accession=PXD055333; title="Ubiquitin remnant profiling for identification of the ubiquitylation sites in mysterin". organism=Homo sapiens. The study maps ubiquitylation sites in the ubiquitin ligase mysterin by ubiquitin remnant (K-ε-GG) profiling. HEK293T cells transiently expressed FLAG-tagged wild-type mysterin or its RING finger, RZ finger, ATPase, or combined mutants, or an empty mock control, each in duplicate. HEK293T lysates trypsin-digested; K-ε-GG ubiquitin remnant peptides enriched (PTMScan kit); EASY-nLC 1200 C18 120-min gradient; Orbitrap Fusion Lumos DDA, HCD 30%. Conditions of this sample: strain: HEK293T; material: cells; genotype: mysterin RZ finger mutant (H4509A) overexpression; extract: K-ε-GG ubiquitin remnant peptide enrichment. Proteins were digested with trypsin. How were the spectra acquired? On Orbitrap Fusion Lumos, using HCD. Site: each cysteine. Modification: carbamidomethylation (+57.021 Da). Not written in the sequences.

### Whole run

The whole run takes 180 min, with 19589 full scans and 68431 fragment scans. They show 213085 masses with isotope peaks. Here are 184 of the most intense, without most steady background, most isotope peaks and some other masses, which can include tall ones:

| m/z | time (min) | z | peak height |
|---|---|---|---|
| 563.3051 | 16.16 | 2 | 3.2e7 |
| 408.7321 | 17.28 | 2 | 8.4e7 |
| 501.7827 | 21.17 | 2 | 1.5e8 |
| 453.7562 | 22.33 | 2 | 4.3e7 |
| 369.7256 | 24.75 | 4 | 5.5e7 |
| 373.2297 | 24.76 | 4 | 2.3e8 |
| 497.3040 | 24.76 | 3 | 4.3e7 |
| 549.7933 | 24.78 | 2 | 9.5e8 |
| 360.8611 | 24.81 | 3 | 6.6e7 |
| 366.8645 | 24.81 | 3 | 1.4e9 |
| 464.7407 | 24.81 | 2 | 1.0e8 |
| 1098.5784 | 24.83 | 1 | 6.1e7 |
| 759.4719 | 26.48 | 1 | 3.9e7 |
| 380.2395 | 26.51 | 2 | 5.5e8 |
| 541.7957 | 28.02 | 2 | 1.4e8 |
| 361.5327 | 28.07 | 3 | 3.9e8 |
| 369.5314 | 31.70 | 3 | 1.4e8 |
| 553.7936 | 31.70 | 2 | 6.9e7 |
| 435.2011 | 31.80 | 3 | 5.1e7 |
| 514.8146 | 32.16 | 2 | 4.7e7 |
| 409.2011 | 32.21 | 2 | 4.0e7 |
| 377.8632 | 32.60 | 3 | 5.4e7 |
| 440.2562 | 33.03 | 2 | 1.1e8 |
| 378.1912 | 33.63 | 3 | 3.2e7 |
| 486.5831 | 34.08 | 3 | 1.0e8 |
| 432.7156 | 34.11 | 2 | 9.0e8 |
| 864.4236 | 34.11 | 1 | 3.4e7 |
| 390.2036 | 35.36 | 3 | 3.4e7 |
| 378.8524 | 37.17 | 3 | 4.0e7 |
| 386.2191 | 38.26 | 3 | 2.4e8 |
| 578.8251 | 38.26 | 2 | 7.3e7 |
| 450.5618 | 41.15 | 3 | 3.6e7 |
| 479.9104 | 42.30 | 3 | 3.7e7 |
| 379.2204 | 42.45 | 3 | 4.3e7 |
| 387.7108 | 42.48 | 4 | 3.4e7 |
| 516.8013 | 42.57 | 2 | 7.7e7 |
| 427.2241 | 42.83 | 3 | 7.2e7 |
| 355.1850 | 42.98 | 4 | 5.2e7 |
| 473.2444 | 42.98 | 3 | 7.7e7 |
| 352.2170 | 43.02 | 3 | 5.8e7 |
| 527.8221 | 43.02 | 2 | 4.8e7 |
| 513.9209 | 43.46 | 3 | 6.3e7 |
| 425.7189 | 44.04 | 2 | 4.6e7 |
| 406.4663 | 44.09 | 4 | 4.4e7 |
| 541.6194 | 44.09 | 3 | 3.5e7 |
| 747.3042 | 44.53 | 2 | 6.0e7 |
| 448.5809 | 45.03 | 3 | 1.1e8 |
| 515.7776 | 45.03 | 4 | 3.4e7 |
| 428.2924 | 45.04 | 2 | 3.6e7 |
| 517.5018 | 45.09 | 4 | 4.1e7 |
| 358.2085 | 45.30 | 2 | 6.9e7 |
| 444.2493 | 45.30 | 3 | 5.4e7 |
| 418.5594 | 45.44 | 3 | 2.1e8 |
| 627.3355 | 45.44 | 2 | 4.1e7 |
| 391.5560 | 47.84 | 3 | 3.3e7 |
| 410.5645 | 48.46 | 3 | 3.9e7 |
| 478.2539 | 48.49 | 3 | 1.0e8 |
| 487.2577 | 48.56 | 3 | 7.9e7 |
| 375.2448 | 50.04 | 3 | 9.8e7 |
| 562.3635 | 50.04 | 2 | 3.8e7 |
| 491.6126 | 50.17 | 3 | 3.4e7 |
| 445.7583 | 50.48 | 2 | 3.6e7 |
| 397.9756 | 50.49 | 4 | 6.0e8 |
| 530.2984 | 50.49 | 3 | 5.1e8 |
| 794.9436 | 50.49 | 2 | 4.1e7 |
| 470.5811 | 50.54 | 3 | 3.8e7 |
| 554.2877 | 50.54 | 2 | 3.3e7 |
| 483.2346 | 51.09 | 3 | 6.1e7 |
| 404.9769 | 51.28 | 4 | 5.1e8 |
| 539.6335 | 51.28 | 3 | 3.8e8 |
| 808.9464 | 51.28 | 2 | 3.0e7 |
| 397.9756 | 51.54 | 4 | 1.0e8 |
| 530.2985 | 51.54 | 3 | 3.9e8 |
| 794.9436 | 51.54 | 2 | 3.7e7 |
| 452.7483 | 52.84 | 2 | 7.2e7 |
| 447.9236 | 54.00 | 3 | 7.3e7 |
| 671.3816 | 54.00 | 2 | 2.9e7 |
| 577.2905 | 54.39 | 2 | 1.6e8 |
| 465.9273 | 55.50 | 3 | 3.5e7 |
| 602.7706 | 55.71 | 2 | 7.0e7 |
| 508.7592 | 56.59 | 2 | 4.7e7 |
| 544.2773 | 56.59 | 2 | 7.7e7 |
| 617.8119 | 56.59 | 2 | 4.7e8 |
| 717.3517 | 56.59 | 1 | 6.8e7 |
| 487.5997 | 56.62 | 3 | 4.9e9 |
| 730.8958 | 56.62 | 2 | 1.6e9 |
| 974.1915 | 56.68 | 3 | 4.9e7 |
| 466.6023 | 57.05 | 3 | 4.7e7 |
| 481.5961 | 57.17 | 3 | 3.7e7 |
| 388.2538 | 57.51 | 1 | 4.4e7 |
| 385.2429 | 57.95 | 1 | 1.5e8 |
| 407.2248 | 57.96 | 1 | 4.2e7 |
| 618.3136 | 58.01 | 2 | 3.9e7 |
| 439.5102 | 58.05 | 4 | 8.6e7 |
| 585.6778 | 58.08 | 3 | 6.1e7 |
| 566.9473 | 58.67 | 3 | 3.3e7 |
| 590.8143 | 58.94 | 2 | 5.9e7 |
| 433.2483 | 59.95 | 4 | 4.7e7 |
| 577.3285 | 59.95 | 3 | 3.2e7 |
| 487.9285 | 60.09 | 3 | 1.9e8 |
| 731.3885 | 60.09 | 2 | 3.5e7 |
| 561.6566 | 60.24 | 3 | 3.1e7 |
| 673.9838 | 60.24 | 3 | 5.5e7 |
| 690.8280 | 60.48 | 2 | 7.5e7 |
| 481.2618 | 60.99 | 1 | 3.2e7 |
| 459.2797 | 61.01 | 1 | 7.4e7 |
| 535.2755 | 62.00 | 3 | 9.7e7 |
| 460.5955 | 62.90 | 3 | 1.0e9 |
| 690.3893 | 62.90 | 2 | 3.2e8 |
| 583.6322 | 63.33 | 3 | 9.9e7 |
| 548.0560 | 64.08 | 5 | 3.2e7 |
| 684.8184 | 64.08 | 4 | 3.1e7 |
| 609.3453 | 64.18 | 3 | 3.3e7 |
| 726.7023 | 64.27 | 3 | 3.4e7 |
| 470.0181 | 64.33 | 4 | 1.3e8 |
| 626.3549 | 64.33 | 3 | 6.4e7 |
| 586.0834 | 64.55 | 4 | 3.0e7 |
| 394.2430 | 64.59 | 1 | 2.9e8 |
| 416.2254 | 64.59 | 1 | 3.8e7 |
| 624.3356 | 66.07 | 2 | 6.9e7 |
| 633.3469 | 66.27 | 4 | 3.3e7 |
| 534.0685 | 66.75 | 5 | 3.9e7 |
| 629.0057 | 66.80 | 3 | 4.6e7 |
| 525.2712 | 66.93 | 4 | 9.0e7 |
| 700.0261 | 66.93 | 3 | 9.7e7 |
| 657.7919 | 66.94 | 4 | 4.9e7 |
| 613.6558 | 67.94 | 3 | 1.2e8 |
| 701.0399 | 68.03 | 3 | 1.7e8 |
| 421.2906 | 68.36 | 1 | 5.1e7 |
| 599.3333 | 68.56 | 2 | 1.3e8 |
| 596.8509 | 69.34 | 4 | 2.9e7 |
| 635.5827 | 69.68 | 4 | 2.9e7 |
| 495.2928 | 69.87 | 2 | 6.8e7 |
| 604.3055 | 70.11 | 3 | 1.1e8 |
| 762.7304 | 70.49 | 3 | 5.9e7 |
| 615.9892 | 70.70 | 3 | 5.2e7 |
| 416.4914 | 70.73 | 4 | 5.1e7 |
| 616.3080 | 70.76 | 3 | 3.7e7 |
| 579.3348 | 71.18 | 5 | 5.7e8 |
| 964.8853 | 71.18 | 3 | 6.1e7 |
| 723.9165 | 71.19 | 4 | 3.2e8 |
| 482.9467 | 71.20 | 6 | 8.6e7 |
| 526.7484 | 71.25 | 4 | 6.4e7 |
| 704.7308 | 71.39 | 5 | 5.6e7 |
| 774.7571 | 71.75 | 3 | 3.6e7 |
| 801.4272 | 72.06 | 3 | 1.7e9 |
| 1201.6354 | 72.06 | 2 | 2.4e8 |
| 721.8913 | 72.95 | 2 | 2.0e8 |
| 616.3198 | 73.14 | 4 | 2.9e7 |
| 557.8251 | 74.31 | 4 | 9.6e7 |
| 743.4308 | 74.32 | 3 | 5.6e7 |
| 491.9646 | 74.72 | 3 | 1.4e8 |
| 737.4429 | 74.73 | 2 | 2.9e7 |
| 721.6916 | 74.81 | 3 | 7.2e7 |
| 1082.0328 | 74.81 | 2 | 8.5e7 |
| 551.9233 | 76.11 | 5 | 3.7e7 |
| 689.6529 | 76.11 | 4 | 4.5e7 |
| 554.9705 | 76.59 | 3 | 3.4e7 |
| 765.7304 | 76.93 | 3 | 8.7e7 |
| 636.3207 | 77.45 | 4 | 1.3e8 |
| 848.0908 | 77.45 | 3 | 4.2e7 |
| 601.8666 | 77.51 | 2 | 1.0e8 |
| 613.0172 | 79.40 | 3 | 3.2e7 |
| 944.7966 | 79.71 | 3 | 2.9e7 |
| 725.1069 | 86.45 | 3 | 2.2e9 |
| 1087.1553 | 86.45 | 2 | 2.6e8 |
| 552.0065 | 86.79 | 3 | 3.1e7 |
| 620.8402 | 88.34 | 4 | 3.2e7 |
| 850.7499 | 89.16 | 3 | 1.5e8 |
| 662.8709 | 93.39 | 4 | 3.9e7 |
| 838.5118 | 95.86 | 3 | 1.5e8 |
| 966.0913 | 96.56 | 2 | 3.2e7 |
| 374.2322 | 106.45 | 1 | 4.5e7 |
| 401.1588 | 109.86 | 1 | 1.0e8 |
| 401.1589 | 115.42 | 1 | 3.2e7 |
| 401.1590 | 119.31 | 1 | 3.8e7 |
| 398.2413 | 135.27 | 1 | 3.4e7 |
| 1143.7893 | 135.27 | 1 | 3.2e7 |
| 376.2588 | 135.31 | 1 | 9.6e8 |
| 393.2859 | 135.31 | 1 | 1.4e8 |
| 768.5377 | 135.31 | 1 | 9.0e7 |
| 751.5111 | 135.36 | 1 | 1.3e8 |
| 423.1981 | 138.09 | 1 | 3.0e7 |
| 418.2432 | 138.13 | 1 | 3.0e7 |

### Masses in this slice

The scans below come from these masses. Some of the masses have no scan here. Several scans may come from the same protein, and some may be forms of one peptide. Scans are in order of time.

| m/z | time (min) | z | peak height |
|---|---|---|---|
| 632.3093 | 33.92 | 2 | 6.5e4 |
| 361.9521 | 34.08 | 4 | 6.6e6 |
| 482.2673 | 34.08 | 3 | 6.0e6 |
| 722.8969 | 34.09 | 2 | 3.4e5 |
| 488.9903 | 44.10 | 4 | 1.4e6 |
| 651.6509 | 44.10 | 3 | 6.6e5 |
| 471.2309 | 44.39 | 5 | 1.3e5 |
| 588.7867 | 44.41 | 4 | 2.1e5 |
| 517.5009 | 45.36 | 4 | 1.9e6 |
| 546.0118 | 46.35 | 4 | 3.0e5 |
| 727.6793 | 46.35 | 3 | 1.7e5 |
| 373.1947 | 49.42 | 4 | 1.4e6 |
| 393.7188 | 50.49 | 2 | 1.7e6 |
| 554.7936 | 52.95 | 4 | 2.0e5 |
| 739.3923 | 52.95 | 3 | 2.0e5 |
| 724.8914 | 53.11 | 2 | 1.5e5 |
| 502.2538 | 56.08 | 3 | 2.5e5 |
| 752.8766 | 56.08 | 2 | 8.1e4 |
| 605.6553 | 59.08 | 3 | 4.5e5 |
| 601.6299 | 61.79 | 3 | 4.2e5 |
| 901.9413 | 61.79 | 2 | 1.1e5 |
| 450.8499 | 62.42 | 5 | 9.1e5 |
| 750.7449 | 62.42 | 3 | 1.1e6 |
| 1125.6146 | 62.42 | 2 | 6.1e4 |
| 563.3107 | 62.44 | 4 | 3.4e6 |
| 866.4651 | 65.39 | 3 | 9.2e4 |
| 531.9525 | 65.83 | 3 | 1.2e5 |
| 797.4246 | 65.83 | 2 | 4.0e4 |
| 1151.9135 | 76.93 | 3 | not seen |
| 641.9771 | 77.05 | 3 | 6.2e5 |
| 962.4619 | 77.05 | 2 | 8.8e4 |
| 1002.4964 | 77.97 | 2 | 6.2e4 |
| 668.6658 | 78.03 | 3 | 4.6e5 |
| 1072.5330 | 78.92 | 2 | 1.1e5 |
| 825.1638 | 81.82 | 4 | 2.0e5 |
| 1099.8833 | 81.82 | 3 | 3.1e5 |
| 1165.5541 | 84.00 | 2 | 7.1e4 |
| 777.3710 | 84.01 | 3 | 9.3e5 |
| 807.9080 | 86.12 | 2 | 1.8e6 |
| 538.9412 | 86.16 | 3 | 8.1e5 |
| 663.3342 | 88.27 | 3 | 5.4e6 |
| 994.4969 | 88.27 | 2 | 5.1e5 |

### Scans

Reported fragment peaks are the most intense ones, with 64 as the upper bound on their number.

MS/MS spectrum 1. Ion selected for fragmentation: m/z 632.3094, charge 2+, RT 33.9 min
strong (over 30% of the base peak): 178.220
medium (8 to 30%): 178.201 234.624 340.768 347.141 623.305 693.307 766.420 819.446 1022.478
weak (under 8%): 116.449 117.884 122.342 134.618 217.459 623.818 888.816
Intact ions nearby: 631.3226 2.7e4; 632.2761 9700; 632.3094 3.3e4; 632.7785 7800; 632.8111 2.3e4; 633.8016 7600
Peak assignments: 693.307 is y6; 1022.478 is y8 +SK(+114.04); 623.305 is precursor-18(2+)
Rank 1: QISK(+114.04)QGMSDR (60%); or something unlisted (40%)
Protein: Helicase ARIP4 (RAD54L2, Q9Y4B4), if the peptide is right

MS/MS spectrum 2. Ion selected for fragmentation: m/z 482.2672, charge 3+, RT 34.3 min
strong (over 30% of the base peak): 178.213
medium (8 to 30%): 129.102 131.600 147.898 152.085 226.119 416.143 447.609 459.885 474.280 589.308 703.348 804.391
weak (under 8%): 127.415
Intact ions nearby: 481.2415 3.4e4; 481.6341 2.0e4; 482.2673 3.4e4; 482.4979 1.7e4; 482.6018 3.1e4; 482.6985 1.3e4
Peak assignments: 474.280 is y3 +K(+114.04)GR; 589.308 is y4 +D; 703.348 is y5 +N; 804.391 is y6 +T
Rank 1: ANKITITNDK(+114.04)GR (90%)
Protein: Heat shock 70 kDa protein 1A (HSPA1A, P0DMV8) (or a close relative)

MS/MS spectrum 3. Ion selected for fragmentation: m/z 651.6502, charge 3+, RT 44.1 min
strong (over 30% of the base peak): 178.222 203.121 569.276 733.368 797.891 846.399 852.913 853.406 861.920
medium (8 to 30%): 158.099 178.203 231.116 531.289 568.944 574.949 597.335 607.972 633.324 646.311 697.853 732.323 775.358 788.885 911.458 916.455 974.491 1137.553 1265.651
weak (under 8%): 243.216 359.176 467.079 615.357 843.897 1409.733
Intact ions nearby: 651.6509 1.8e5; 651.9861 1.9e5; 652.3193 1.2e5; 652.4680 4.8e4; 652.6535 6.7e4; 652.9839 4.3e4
Peak assignments: 531.289 is y4; 646.311 is y5 +D; 775.358 is y6 +E; 846.399 is y7 +A; 974.491 is y8 +K; 1137.553 is y9 +Y; 569.276 is y9(2+); 1265.651 is y10 +K; 633.324 is y10(2+); 697.853 is y11(2+) +E; 733.368 is y12(2+) +A; 797.891 is y13(2+) +E; 861.920 is y14(2+) +Q; 574.949 is y14(3+); 911.458 is y15(2+) +V; 607.972 is y15(3+); 231.116 is b2 +MV; 359.176 is b3 +Q; 788.885 is y13-18(2+); 852.913 is y14-18(2+); 853.406 is y14-17(2+); 203.121 is a2
Rank 1: MVQEAEKYKAEDEVQR (99%)
Protein: Heat shock 70 kDa protein 1A (HSPA1A, P0DMV8)

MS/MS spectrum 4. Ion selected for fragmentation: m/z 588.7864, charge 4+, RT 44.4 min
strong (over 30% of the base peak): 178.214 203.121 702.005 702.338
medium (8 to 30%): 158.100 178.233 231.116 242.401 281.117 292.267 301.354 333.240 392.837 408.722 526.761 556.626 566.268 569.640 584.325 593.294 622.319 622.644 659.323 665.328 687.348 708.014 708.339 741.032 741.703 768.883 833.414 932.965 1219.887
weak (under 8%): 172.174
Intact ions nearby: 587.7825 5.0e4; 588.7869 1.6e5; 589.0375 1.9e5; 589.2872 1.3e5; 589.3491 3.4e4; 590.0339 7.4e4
Against scan 3, the neutral mass is about 399.19 Da heavier. Recurring here: scan 3's b2. Moved by the same mass, divided by the ion's charge: scan 3's y9(2+) to 768.883 (y11(2+) here), y12(2+) to 932.965 (y14(2+) here), y14(3+) to 708.014 (y16(3+) here), y15(3+) to 741.032 (y17(3+) here).
Peak assignments: 408.722 is y6(2+); 566.268 is y9(2+) +AED; 687.348 is y10(2+) +K(+114.04); 768.883 is y11(2+) +Y; 932.965 is y14(2+) +AEK; 622.319 is y14(3+); 665.328 is y15(3+) +E; 708.014 is y16(3+) +Q; 741.032 is y17(3+) +V; 231.116 is b2 +MV; 702.338 is b11-18(2+); 203.121 is a2
Rank 1: MVQEAEKYK(+114.04)AEDEVQRER (90%)
Protein: Heat shock 70 kDa protein 1A (HSPA1A, P0DMV8)

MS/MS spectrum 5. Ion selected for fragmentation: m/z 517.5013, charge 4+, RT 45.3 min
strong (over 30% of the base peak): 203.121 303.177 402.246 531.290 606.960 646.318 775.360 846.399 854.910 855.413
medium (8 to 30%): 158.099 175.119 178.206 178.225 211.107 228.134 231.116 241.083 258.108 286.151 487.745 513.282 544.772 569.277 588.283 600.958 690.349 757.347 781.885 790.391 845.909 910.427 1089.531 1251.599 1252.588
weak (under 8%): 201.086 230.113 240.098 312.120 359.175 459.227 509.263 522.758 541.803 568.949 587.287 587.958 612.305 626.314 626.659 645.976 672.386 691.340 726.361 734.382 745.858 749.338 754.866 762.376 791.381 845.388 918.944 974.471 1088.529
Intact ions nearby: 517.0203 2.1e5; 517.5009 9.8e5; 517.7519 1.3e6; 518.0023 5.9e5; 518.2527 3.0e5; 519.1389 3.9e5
Relative to scan 3, the neutral mass is about 114.05 Da heavier. The peaks in common include that scan's b2, b3, y4, y5, y6, y7 and y9(2+). Shifted by that mass, divided by the ion's charge: that scan's y10(2+) to 690.349, y11(2+) to 754.866, y12(2+) to 790.391, y13(2+) to 854.910, y14(2+) to 918.944.
Peak assignments: 175.119 is y1 +R; 303.177 is y2 +Q; 402.246 is y3 +V; 531.290 is y4 +E; 646.318 is y5 +D; 775.360 is y6 +E; 846.399 is y7 +A; 487.745 is y8(2+) +K; 569.277 is y9(2+) +Y; 690.349 is y10(2+) +K(+114.04); 754.866 is y11(2+) +E; 790.391 is y12(2+) +A; 854.910 is y13(2+) +E; 918.944 is y14(2+) +Q; 645.976 is y15(3+) +V; 231.116 is b2 +MV; 359.175 is b3 +Q; 286.151 is y2-17; 513.282 is y4-18; 757.347 is y6-18; 745.858 is y11-18(2+); 781.885 is y12-17(2+); 845.909 is y13-18(2+); 910.427 is y14-17(2+); 203.121 is a2; 201.086 is internal EA; 228.134 is internal VQ; 230.113 is internal QE-28; 240.098 is internal QE-18; 258.108 is internal QE; 855.413 is y13(2+) M+1
Rank 1: MVQEAEK(+114.04)YKAEDEVQR (55%); or MVQEAEKYK(+114.04)AEDEVQR (40%)
Protein: Heat shock 70 kDa protein 1A (HSPA1A, P0DMV8)

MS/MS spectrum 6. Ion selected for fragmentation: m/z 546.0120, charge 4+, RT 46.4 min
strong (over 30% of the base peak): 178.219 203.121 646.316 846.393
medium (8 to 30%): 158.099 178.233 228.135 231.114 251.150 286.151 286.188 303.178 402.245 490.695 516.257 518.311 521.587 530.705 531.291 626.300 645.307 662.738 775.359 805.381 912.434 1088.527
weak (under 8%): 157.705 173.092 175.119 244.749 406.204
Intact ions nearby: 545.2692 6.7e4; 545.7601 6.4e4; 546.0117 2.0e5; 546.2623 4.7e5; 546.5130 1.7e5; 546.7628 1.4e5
Relative to scan 3, this peptide measures about 228.09 Da heavier. Shared peaks include that scan's b2, y4, y5, y6 and y7.
Peak assignments: 175.119 is y1 +R; 303.178 is y2 +Q; 402.245 is y3 +V; 531.291 is y4 +E; 646.316 is y5 +D; 775.359 is y6 +E; 846.393 is y7 +A; 1088.527 is y8 +K(+114.04); 626.300 is y9(2+) +Y; 231.114 is b2 +MV; 286.151 is y2-17; 912.434 is b7-18; 203.121 is a2; 228.135 is internal VQ; 406.204 is internal K(+114.04)Y
Rank 1: MVQEAEK(+114.04)YK(+114.04)AEDEVQR (85%); or something unlisted (15%)
Protein: Heat shock 70 kDa protein 1A (HSPA1A, P0DMV8)

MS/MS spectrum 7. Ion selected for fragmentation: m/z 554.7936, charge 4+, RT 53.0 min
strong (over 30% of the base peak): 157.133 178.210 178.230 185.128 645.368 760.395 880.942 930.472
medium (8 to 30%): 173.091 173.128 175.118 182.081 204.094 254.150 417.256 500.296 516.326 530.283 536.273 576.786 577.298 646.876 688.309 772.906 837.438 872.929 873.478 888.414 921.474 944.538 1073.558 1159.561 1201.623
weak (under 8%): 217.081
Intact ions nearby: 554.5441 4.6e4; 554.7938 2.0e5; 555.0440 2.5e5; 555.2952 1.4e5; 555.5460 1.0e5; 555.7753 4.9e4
Peak assignments: 175.118 is y1 +R; 417.256 is y2 +K(+114.04); 516.326 is y3 +V; 645.368 is y4 +E; 760.395 is y5 +D; 873.478 is y6 +I; 1073.558 is y8 +EA; 1201.623 is y9 +Q; 772.906 is y12(2+) +NTK; 880.942 is y14(2+) +SE; 930.472 is y15(2+) +V; 185.128 is b2 +AI; 921.474 is y15-18(2+); 157.133 is a2; 173.091 is internal AT; 217.081 is internal SE
Rank 1: AIATVSENTKQEAIDEVK(+114.04)R (99%)
Protein: Rab GTPase-binding effector protein 1 (RABEP1, Q15276)

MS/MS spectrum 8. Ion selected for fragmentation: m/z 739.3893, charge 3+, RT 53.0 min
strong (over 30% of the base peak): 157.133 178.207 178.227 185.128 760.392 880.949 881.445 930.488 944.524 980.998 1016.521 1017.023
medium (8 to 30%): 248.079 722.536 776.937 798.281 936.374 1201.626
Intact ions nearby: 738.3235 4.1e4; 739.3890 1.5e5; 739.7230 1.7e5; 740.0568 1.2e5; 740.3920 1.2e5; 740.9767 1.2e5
Same neutral mass as scan 7, in a different charge state and at about the same time. Recurring here: scan 7's b2, y5, y9, y14(2+) and y15(2+).
Peak assignments: 760.392 is y5; 944.524 is y7 +AI; 1201.626 is y9 +QE; 880.949 is y14(2+); 930.488 is y15(2+) +V; 980.998 is y16(2+) +T; 1016.521 is y17(2+) +A; 185.128 is b2 +AI; 157.133 is a2; 881.445 is y14(2+) M+1; 1017.023 is y17(2+) M+1
Rank 1: AIATVSENTKQEAIDEVK(+114.04)R (90%)
Protein: Rab GTPase-binding effector protein 1 (RABEP1, Q15276)

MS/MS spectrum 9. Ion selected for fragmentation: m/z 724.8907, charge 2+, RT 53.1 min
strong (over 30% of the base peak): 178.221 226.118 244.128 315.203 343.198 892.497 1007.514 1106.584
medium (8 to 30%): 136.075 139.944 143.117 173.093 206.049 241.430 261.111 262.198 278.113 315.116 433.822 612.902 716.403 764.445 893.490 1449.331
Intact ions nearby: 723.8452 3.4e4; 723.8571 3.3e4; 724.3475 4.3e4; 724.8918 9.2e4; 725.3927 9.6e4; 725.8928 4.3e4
Peak assignments: 764.445 is y5; 892.497 is y7 +GA; 1007.514 is y8 +D; 1106.584 is y9 +V; 173.093 is b2 +AT; 244.128 is b3 +A; 343.198 is b4 +V; 226.118 is b3-18; 315.203 is a4
Rank 1: ATAVVDGAFK(+114.04)EVK (75%); or ATAVVDGAFKEVK(+114.04) (25%)
Protein: Peroxiredoxin-2 (PRDX2, P32119)

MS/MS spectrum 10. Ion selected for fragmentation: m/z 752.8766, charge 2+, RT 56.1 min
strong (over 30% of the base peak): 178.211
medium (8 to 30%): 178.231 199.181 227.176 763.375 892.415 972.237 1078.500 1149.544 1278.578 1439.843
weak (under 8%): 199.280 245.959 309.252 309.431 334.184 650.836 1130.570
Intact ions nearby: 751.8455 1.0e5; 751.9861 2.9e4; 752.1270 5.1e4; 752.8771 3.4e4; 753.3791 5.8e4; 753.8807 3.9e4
Peak assignments: 763.375 is y5; 892.415 is y6 +E; 1078.500 is y7 +W; 1149.544 is y8 +A; 1278.578 is y9 +E; 227.176 is b2 +IL; 199.181 is a2
Rank 1: ILEAWEMNEK(+114.04)K (85%); or ILEAWEMNEKK(+114.04) (10%)
Protein: Serine/threonine-protein phosphatase 6 regulatory subunit 3 (PPP6R3, Q5H9R7)

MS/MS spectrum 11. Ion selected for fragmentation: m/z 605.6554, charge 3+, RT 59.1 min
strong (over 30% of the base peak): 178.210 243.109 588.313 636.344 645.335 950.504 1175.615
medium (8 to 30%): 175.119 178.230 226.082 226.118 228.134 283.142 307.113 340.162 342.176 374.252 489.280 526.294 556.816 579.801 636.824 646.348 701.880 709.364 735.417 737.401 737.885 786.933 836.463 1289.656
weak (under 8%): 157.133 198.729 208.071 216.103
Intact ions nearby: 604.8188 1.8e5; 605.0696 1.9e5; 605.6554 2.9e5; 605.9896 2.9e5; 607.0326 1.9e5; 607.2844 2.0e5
Peak assignments: 175.119 is y1 +R; 374.252 is y3 +AK; 489.280 is y4 +D; 636.344 is y5 +F; 735.417 is y6 +V; 836.463 is y7 +T; 950.504 is y8 +N; 1175.615 is y10 +PQ; 588.313 is y10(2+); 1289.656 is y11 +N; 645.335 is y11(2+); 701.880 is y12(2+) +L; 786.933 is y14(2+) +VA; 243.109 is b2 +NQ; 342.176 is b3 +V; 526.294 is b5 +AL; 737.401 is b7 +NP; 579.801 is y10-17(2+); 636.824 is y11-17(2+); 226.082 is b2-17; 226.118 is internal PQ; 228.134 is internal QV; 340.162 is internal NPQ
Rank 1: NQVALNPQNTVFDAKR (99%)
Protein: Heat shock 70 kDa protein 1A (HSPA1A, P0DMV8)

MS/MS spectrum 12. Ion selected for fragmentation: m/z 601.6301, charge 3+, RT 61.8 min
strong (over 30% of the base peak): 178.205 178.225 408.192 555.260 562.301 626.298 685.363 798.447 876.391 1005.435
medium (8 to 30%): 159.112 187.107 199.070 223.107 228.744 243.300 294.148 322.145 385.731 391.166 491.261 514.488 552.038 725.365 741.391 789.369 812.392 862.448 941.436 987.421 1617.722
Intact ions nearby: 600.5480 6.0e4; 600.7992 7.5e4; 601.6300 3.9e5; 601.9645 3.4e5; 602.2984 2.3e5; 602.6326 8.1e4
Peak assignments: 294.148 is y2 +M(+15.99)K; 408.192 is y3 +N; 555.260 is y4 +F; 626.298 is y5 +A; 876.391 is y7 +SY; 1005.435 is y8 +E; 187.107 is b2 +VS; 685.363 is b6; 798.447 is b7 +L; 391.166 is y3-17; 491.261 is y4-64; 562.301 is y5-64; 725.365 is y6-64; 812.392 is y7-64; 941.436 is y8-64; 987.421 is y8-18; 159.112 is a2
Rank 1: VSAK(+114.04)NALESYAFNM(+15.99)K (99%)
Protein: Heat shock 70 kDa protein 1A (HSPA1A, P0DMV8)

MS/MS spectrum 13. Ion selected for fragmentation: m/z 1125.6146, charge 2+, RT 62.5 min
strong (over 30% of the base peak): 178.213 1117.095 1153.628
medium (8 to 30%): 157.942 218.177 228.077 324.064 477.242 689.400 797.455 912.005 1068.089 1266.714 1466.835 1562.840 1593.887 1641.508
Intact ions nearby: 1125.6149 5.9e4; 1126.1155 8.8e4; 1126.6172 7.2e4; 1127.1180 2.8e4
Peak assignments: 477.242 is y5; 689.400 is y7 +LV; 1153.628 is y11; 1266.714 is y12 +I; 1593.887 is y15 +KAQ; 797.455 is y15(2+); 1068.089 is y19(2+); 1117.095 is precursor-17(2+)
Rank 1: DAK(+114.04)LDKAQIHDLVLVGGSTR (85%); or DAKLDK(+114.04)AQIHDLVLVGGSTR (5%)
Protein: Heat shock 70 kDa protein 1A (HSPA1A, P0DMV8)

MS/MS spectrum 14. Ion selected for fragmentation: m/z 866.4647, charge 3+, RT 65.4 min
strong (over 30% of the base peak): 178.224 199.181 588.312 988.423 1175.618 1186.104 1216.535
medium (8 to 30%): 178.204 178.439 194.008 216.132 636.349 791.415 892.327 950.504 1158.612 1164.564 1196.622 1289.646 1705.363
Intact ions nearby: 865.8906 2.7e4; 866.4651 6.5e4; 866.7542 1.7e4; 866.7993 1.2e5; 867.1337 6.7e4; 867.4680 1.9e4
Against scan 11, this peptide measures about 782.43 Da heavier. Shared peaks include that scan's y5, y8, y10, y10(2+) and y11.
Peak assignments: 636.349 is y5; 950.504 is y8 +NTV; 1175.618 is y10 +PQ; 588.312 is y10(2+); 1289.646 is y11 +N; 1186.104 is y21(2+); 199.181 is a2
Rank 1: LIGDAAK(+114.04)NQVALNPQNTVFDAKR (60%); or something unlisted (40%)
Protein: Heat shock 70 kDa protein 1A (HSPA1A, P0DMV8), if the peptide is right

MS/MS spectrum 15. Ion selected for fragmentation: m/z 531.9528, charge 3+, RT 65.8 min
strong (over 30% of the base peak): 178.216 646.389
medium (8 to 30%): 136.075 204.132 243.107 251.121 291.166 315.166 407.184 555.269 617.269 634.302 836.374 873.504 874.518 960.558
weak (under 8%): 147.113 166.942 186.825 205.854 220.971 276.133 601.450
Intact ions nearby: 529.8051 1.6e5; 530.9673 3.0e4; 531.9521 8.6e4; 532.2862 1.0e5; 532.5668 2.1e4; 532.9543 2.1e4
Peak assignments: 147.113 is y1 +K; 204.132 is y2 +G; 291.166 is y3 +S; 646.389 is y5 +IK(+114.04); 873.504 is y7 +NI; 960.558 is y8 +S; 634.302 is b5; 617.269 is b5-17; 251.121 is a2; 243.107 is internal QN; 276.133 is internal FQ; 315.166 is internal NIS
Rank 1: MFQNISNIIK(+114.04)SGK (99%)
Protein: G-protein coupled receptor-associated sorting protein 2 (GPRASP2, Q96D09)

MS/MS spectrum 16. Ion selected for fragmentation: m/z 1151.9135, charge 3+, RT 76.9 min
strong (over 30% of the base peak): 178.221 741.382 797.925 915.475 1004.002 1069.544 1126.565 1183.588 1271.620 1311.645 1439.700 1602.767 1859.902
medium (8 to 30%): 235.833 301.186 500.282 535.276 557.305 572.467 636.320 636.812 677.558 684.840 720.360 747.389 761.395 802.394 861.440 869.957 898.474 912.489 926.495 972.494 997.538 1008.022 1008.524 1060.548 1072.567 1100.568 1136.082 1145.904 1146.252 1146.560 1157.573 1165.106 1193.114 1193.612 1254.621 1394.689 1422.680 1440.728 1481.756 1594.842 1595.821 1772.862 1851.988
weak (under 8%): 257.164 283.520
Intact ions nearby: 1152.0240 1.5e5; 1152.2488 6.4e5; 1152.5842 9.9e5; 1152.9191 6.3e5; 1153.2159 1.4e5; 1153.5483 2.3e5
Peak assignments: 301.186 is y3 +GPK; 500.282 is y5 +AQ; 557.305 is y6 +G; 761.395 is y8 +GF; 915.475 is y10 +PG; 972.494 is y11 +G; 1069.544 is y12 +P; 535.276 is y12(2+); 1126.565 is y13 +G; 1183.588 is y14 +G; 1254.621 is y15 +A; 1311.645 is y16 +G; 1439.700 is y17 +Q; 720.360 is y17(2+); 1602.767 is y18 +Y; 1772.862 is y20 +GL; 1859.902 is y21 +S; 898.474 is b6; 997.538 is b7 +V; 1157.573 is b8 +C; 1271.620 is b9 +N; 636.320 is b9(2+); 684.840 is b10(2+) +P; 1481.756 is b11 +I; 741.382 is b11(2+); 1594.842 is b12 +I; 797.925 is b12(2+); 869.957 is b14(2+) +SG; 1851.988 is b15 +L; 926.495 is b15(2+); 1008.022 is b16(2+) +Y; 1100.568 is b18(2+) +QG; 1136.082 is b19(2+) +A; 1193.114 is b21(2+) +GG; 1422.680 is y17-17; 861.440 is b14-17(2+); 1440.728 is b27-17(2+); 1145.904 is precursor-18(3+); 1146.252 is precursor-17(3+); 1008.524 is b16(2+) M+1; 1193.612 is b21(2+) M+1
Rank 1: RK(+114.04)ELEQVCNPIISGLYQGAGGPGPGGFGAQGPK (99%)
Protein: Heat shock 70 kDa protein 1A (HSPA1A, P0DMV8)

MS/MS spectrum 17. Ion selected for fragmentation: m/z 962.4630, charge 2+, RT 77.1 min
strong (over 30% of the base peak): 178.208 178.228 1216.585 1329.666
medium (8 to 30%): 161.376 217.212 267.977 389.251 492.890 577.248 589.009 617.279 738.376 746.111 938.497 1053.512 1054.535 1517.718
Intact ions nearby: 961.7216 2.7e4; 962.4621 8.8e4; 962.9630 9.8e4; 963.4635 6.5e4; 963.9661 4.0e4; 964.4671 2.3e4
Peak assignments: 389.251 is y2 +K(+114.04)K; 738.376 is y5 +DYA; 938.497 is y7 +SL; 1053.512 is y8 +D; 1216.585 is y9 +Y; 1329.666 is y10 +I; 1517.718 is y12 +GM; 577.248 is b6-18
Rank 1: TTGFGMIYDSLDYAK(+114.04)K (85%); or TTGFGMIYDSLDYAKK(+114.04) (5%)
Protein: Small ribosomal subunit protein eS24 (RPS24, P62847)

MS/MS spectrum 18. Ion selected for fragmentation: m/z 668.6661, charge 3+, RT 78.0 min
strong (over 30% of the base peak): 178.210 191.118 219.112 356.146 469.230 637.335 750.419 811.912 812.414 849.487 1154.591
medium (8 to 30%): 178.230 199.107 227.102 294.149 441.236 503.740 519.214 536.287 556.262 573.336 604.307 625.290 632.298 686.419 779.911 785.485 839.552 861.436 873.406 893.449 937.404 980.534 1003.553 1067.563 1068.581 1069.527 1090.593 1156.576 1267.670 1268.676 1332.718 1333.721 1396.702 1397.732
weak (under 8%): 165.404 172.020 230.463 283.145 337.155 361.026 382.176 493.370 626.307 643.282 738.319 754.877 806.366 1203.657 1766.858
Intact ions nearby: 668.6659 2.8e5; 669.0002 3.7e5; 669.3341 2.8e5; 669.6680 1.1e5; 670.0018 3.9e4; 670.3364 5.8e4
Peak assignments: 294.149 is y2 +M(+15.99)K; 536.287 is y3 +K(+114.04); 637.335 is y4 +T; 750.419 is y5 +L; 849.487 is y6 +V; 980.534 is y7 +M; 1067.563 is y8 +S; 1154.591 is y9 +S; 1267.670 is y10 +I; 1396.702 is y11 +E; 811.912 is y13(2+) +PE; 893.449 is y14(2+) +Y; 219.112 is b2 +AF; 382.176 is b3 +Y; 573.336 is y4-64; 686.419 is y5-64; 785.485 is y6-64; 1090.593 is y9-64; 1332.718 is y11-64; 754.877 is y12-17(2+); 779.911 is y13-64(2+); 191.118 is a2; 199.107 is internal PE-28; 227.102 is internal PE; 356.146 is internal PEE; 469.230 is internal PEEI; 556.262 is internal PEEIS; 812.414 is y13(2+) M+1; 1268.676 is y10 M+1; 1333.721 is y11-64 M+1
Rank 1: AFYPEEISSMVLTK(+114.04)M(+15.99)K (99%)
Protein: Heat shock 70 kDa protein 1A (HSPA1A, P0DMV8)

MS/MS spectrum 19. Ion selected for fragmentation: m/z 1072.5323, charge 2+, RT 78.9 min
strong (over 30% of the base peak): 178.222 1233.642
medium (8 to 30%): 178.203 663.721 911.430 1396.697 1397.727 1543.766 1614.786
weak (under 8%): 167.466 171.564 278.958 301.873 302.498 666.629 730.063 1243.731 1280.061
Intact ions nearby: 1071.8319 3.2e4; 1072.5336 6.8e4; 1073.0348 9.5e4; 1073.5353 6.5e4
Peak assignments: 1233.642 is y11; 1396.697 is y12 +Y; 1543.766 is y13 +F; 1614.786 is y14 +A; 911.430 is b7
Rank 1: GETK(+114.04)AFYPEEISSMVLTK (60%); or something unlisted (40%)
Protein: Heat shock 70 kDa protein 1A (HSPA1A, P0DMV8), if the peptide is right

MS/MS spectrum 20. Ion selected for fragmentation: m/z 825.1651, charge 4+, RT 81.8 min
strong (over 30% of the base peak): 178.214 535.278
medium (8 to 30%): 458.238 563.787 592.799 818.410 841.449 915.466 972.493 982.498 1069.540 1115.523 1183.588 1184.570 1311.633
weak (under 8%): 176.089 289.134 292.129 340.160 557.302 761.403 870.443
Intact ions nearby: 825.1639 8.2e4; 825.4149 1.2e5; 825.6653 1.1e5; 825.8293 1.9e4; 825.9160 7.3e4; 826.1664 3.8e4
Relative to scan 16, the neutral mass is about 156.09 Da lighter. Shared peaks include scan 16's y6, y8, y10, y11, y12, y12(2+), y14 and y16. Shifted by that mass: that scan's b7 to 841.449 (b6 here), b9 to 1115.523 (b8 here).
Peak assignments: 557.302 is y6; 761.403 is y8 +GF; 818.410 is y9 +G; 915.466 is y10 +P; 458.238 is y10(2+); 972.493 is y11 +G; 1069.540 is y12 +P; 535.278 is y12(2+); 563.787 is y13(2+) +G; 1183.588 is y14 +G; 1311.633 is y16 +GA; 841.449 is b6; 1115.523 is b8 +CN; 292.129 is internal YQ
Rank 1: K(+114.04)ELEQVCNPIISGLYQGAGGPGPGGFGAQGPK (90%)
Protein: Heat shock 70 kDa protein 1A (HSPA1A, P0DMV8)

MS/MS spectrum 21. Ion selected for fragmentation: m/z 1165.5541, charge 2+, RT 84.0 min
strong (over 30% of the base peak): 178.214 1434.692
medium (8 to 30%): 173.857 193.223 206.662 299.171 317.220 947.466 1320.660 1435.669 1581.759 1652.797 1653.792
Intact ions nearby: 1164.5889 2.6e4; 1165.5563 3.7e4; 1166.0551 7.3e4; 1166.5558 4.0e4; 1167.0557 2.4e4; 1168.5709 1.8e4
Peak assignments: 317.220 is y3 +GLK; 947.466 is y9; 1320.660 is y11 +MK(+114.04); 1434.692 is y12 +N; 1581.759 is y13 +F; 1652.797 is y14 +A; 299.171 is b3 +NAL; 1653.792 is y14 M+1
Rank 1: NALESYAFNMK(+114.04)SAVEDEGLK (90%)
Protein: Heat shock 70 kDa protein 1A (HSPA1A, P0DMV8)

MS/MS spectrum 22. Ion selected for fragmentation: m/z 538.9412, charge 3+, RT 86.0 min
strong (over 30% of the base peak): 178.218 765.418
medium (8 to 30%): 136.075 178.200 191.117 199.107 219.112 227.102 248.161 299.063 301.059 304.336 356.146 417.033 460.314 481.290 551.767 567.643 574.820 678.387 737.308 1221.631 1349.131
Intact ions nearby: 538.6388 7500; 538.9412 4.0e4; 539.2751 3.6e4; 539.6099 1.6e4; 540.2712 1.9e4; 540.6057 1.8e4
Relative to scan 18, the neutral mass is about 389.17 Da lighter. The peaks in common include scan 18's b2. Shifted by that mass: scan 18's y4 to 248.161 (y2 here), y6 to 460.314 (y4 here), y8 to 678.387 (y6 here), y9 to 765.418 (y7 here).
Peak assignments: 248.161 is y2 +TK; 460.314 is y4 +VL; 678.387 is y6 +SM; 765.418 is y7 +S; 219.112 is b2 +AF; 737.308 is b6; 191.117 is a2; 356.146 is internal PEE; 136.075 is imm. Y
Rank 1: AFYPEEISSMVLTK (90%)
Protein: Heat shock 70 kDa protein 1A (HSPA1A, P0DMV8) (or a close relative)

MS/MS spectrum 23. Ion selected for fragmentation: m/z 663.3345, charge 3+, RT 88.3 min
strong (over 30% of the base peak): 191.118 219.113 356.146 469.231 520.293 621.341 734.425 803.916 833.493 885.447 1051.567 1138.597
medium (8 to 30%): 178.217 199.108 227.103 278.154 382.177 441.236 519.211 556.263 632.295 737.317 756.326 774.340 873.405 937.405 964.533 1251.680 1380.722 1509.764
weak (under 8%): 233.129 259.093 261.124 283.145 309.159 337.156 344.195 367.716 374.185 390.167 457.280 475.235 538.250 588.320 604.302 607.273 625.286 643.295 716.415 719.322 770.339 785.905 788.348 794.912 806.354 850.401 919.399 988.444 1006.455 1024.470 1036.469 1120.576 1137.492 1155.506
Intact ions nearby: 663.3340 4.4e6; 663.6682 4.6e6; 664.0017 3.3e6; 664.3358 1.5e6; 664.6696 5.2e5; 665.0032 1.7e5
Against scan 18, the neutral mass is about 15.99 Da lighter. The peaks in common include that scan's b2 and b3. Shifted by that mass: that scan's y2 to 278.154, y3 to 520.293, y4 to 621.341, y5 to 734.425, y6 to 833.493.
Peak assignments: 278.154 is y2 +MK; 520.293 is y3 +K(+114.04); 621.341 is y4 +T; 734.425 is y5 +L; 367.716 is y5(2+); 833.493 is y6 +V; 964.533 is y7 +M; 1051.567 is y8 +S; 1138.597 is y9 +S; 1251.680 is y10 +I; 1380.722 is y11 +E; 1509.764 is y12 +E; 803.916 is y13(2+) +P; 885.447 is y14(2+) +Y; 219.113 is b2 +AF; 382.177 is b3 +Y; 737.317 is b6 +PEE; 850.401 is b7 +I; 1024.470 is b9 +SS; 1155.506 is b10 +M; 716.415 is y5-18; 794.912 is y13-18(2+); 1006.455 is b9-18; 1137.492 is b10-18; 191.118 is a2; 199.108 is internal PE-28; 227.103 is internal PE; 233.129 is internal YP-28; 259.093 is internal EE; 261.124 is internal YP; 344.195 is internal TK(+114.04); 356.146 is internal PEE; 374.185 is internal K(+114.04)M; 390.167 is internal YPE; 457.280 is internal LTK(+114.04); 469.231 is internal PEEI; 475.235 is internal TK(+114.04)M; 519.211 is internal YPEE; 556.263 is internal PEEIS; 588.320 is internal LTK(+114.04)M; 643.295 is internal PEEISS
Rank 1: AFYPEEISSMVLTK(+114.04)MK (99%)
Protein: Heat shock 70 kDa protein 1A (HSPA1A, P0DMV8)

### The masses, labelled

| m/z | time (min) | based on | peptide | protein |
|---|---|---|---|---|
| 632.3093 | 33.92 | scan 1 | QISK(+114.04)QGMSDR (uncertain) | RAD54L2, if the peptide is right |
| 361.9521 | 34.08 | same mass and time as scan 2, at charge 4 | ANKITITNDK(+114.04)GR | HSPA1A (or a close relative) |
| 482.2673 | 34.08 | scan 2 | ANKITITNDK(+114.04)GR | HSPA1A (or a close relative) |
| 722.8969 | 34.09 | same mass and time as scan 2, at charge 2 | ANKITITNDK(+114.04)GR | HSPA1A (or a close relative) |
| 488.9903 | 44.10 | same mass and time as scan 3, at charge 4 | MVQEAEKYKAEDEVQR | HSPA1A |
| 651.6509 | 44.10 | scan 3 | MVQEAEKYKAEDEVQR | HSPA1A |
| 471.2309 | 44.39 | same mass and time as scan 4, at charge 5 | MVQEAEKYK(+114.04)AEDEVQRER | HSPA1A |
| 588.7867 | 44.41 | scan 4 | MVQEAEKYK(+114.04)AEDEVQRER | HSPA1A |
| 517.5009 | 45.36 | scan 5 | MVQEAEK(+114.04)YKAEDEVQR (site uncertain) | HSPA1A |
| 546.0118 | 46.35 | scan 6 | MVQEAEK(+114.04)YK(+114.04)AEDEVQR | HSPA1A |
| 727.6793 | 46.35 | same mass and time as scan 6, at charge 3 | MVQEAEK(+114.04)YK(+114.04)AEDEVQR | HSPA1A |
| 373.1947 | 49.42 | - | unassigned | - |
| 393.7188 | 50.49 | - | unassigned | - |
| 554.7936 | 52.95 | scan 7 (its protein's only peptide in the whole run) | AIATVSENTKQEAIDEVK(+114.04)R | RABEP1 (rests on one peptide) |
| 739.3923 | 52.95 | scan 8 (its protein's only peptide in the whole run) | AIATVSENTKQEAIDEVK(+114.04)R | RABEP1 (rests on one peptide) |
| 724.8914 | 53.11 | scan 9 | ATAVVDGAFK(+114.04)EVK (site uncertain) | PRDX2 |
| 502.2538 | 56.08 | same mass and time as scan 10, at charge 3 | ILEAWEMNEK(+114.04)K (site uncertain) | PPP6R3 |
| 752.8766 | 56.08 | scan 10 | ILEAWEMNEK(+114.04)K (site uncertain) | PPP6R3 |
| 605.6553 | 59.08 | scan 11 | NQVALNPQNTVFDAKR | HSPA1A |
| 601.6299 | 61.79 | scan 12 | VSAK(+114.04)NALESYAFNM(+15.99)K | HSPA1A |
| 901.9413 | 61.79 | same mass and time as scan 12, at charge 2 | VSAK(+114.04)NALESYAFNM(+15.99)K | HSPA1A |
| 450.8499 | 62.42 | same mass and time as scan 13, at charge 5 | DAK(+114.04)LDKAQIHDLVLVGGSTR (site uncertain) | HSPA1A |
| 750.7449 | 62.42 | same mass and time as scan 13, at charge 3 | DAK(+114.04)LDKAQIHDLVLVGGSTR (site uncertain) | HSPA1A |
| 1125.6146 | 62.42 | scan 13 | DAK(+114.04)LDKAQIHDLVLVGGSTR (site uncertain) | HSPA1A |
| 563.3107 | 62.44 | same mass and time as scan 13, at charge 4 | DAK(+114.04)LDKAQIHDLVLVGGSTR (site uncertain) | HSPA1A |
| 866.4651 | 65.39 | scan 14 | LIGDAAK(+114.04)NQVALNPQNTVFDAKR (uncertain) | HSPA1A, if the peptide is right |
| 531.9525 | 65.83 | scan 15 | MFQNISNIIK(+114.04)SGK | GPRASP2 |
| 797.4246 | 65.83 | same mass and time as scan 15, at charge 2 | MFQNISNIIK(+114.04)SGK | GPRASP2 |
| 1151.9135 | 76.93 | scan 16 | RK(+114.04)ELEQVCNPIISGLYQGAGGPGPGGFGAQGPK | HSPA1A |
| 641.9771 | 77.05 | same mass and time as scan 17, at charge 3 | TTGFGMIYDSLDYAK(+114.04)K (site uncertain) | RPS24 |
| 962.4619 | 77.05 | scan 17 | TTGFGMIYDSLDYAK(+114.04)K (site uncertain) | RPS24 |
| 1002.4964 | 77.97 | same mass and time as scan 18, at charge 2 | AFYPEEISSMVLTK(+114.04)M(+15.99)K | HSPA1A |
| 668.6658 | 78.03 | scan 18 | AFYPEEISSMVLTK(+114.04)M(+15.99)K | HSPA1A |
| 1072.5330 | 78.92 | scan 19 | GETK(+114.04)AFYPEEISSMVLTK (uncertain) | HSPA1A, if the peptide is right |
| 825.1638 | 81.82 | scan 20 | K(+114.04)ELEQVCNPIISGLYQGAGGPGPGGFGAQGPK | HSPA1A |
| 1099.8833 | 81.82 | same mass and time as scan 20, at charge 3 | K(+114.04)ELEQVCNPIISGLYQGAGGPGPGGFGAQGPK | HSPA1A |
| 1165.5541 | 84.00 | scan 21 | NALESYAFNMK(+114.04)SAVEDEGLK | HSPA1A |
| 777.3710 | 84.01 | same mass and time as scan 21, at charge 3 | NALESYAFNMK(+114.04)SAVEDEGLK | HSPA1A |
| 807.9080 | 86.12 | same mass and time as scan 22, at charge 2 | AFYPEEISSMVLTK | HSPA1A (or a close relative) |
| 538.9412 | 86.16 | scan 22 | AFYPEEISSMVLTK | HSPA1A (or a close relative) |
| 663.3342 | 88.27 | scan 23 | AFYPEEISSMVLTK(+114.04)MK | HSPA1A |
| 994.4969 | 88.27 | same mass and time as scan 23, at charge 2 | AFYPEEISSMVLTK(+114.04)MK | HSPA1A |

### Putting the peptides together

- Scans 2, 3, 4, 5, 6, 11, 12, 13, 16, 18, 20, 21, 22 and 23: 11 peptides of Heat shock 70 kDa protein 1A (HSPA1A, P0DMV8). These scans cover residues 57-72, 113-128, 323-342, 498-509, 518-559 and 596-628 of its 641 residues. 2 of the peptides could also come from a close relative. Scans 14 and 19 may belong here too.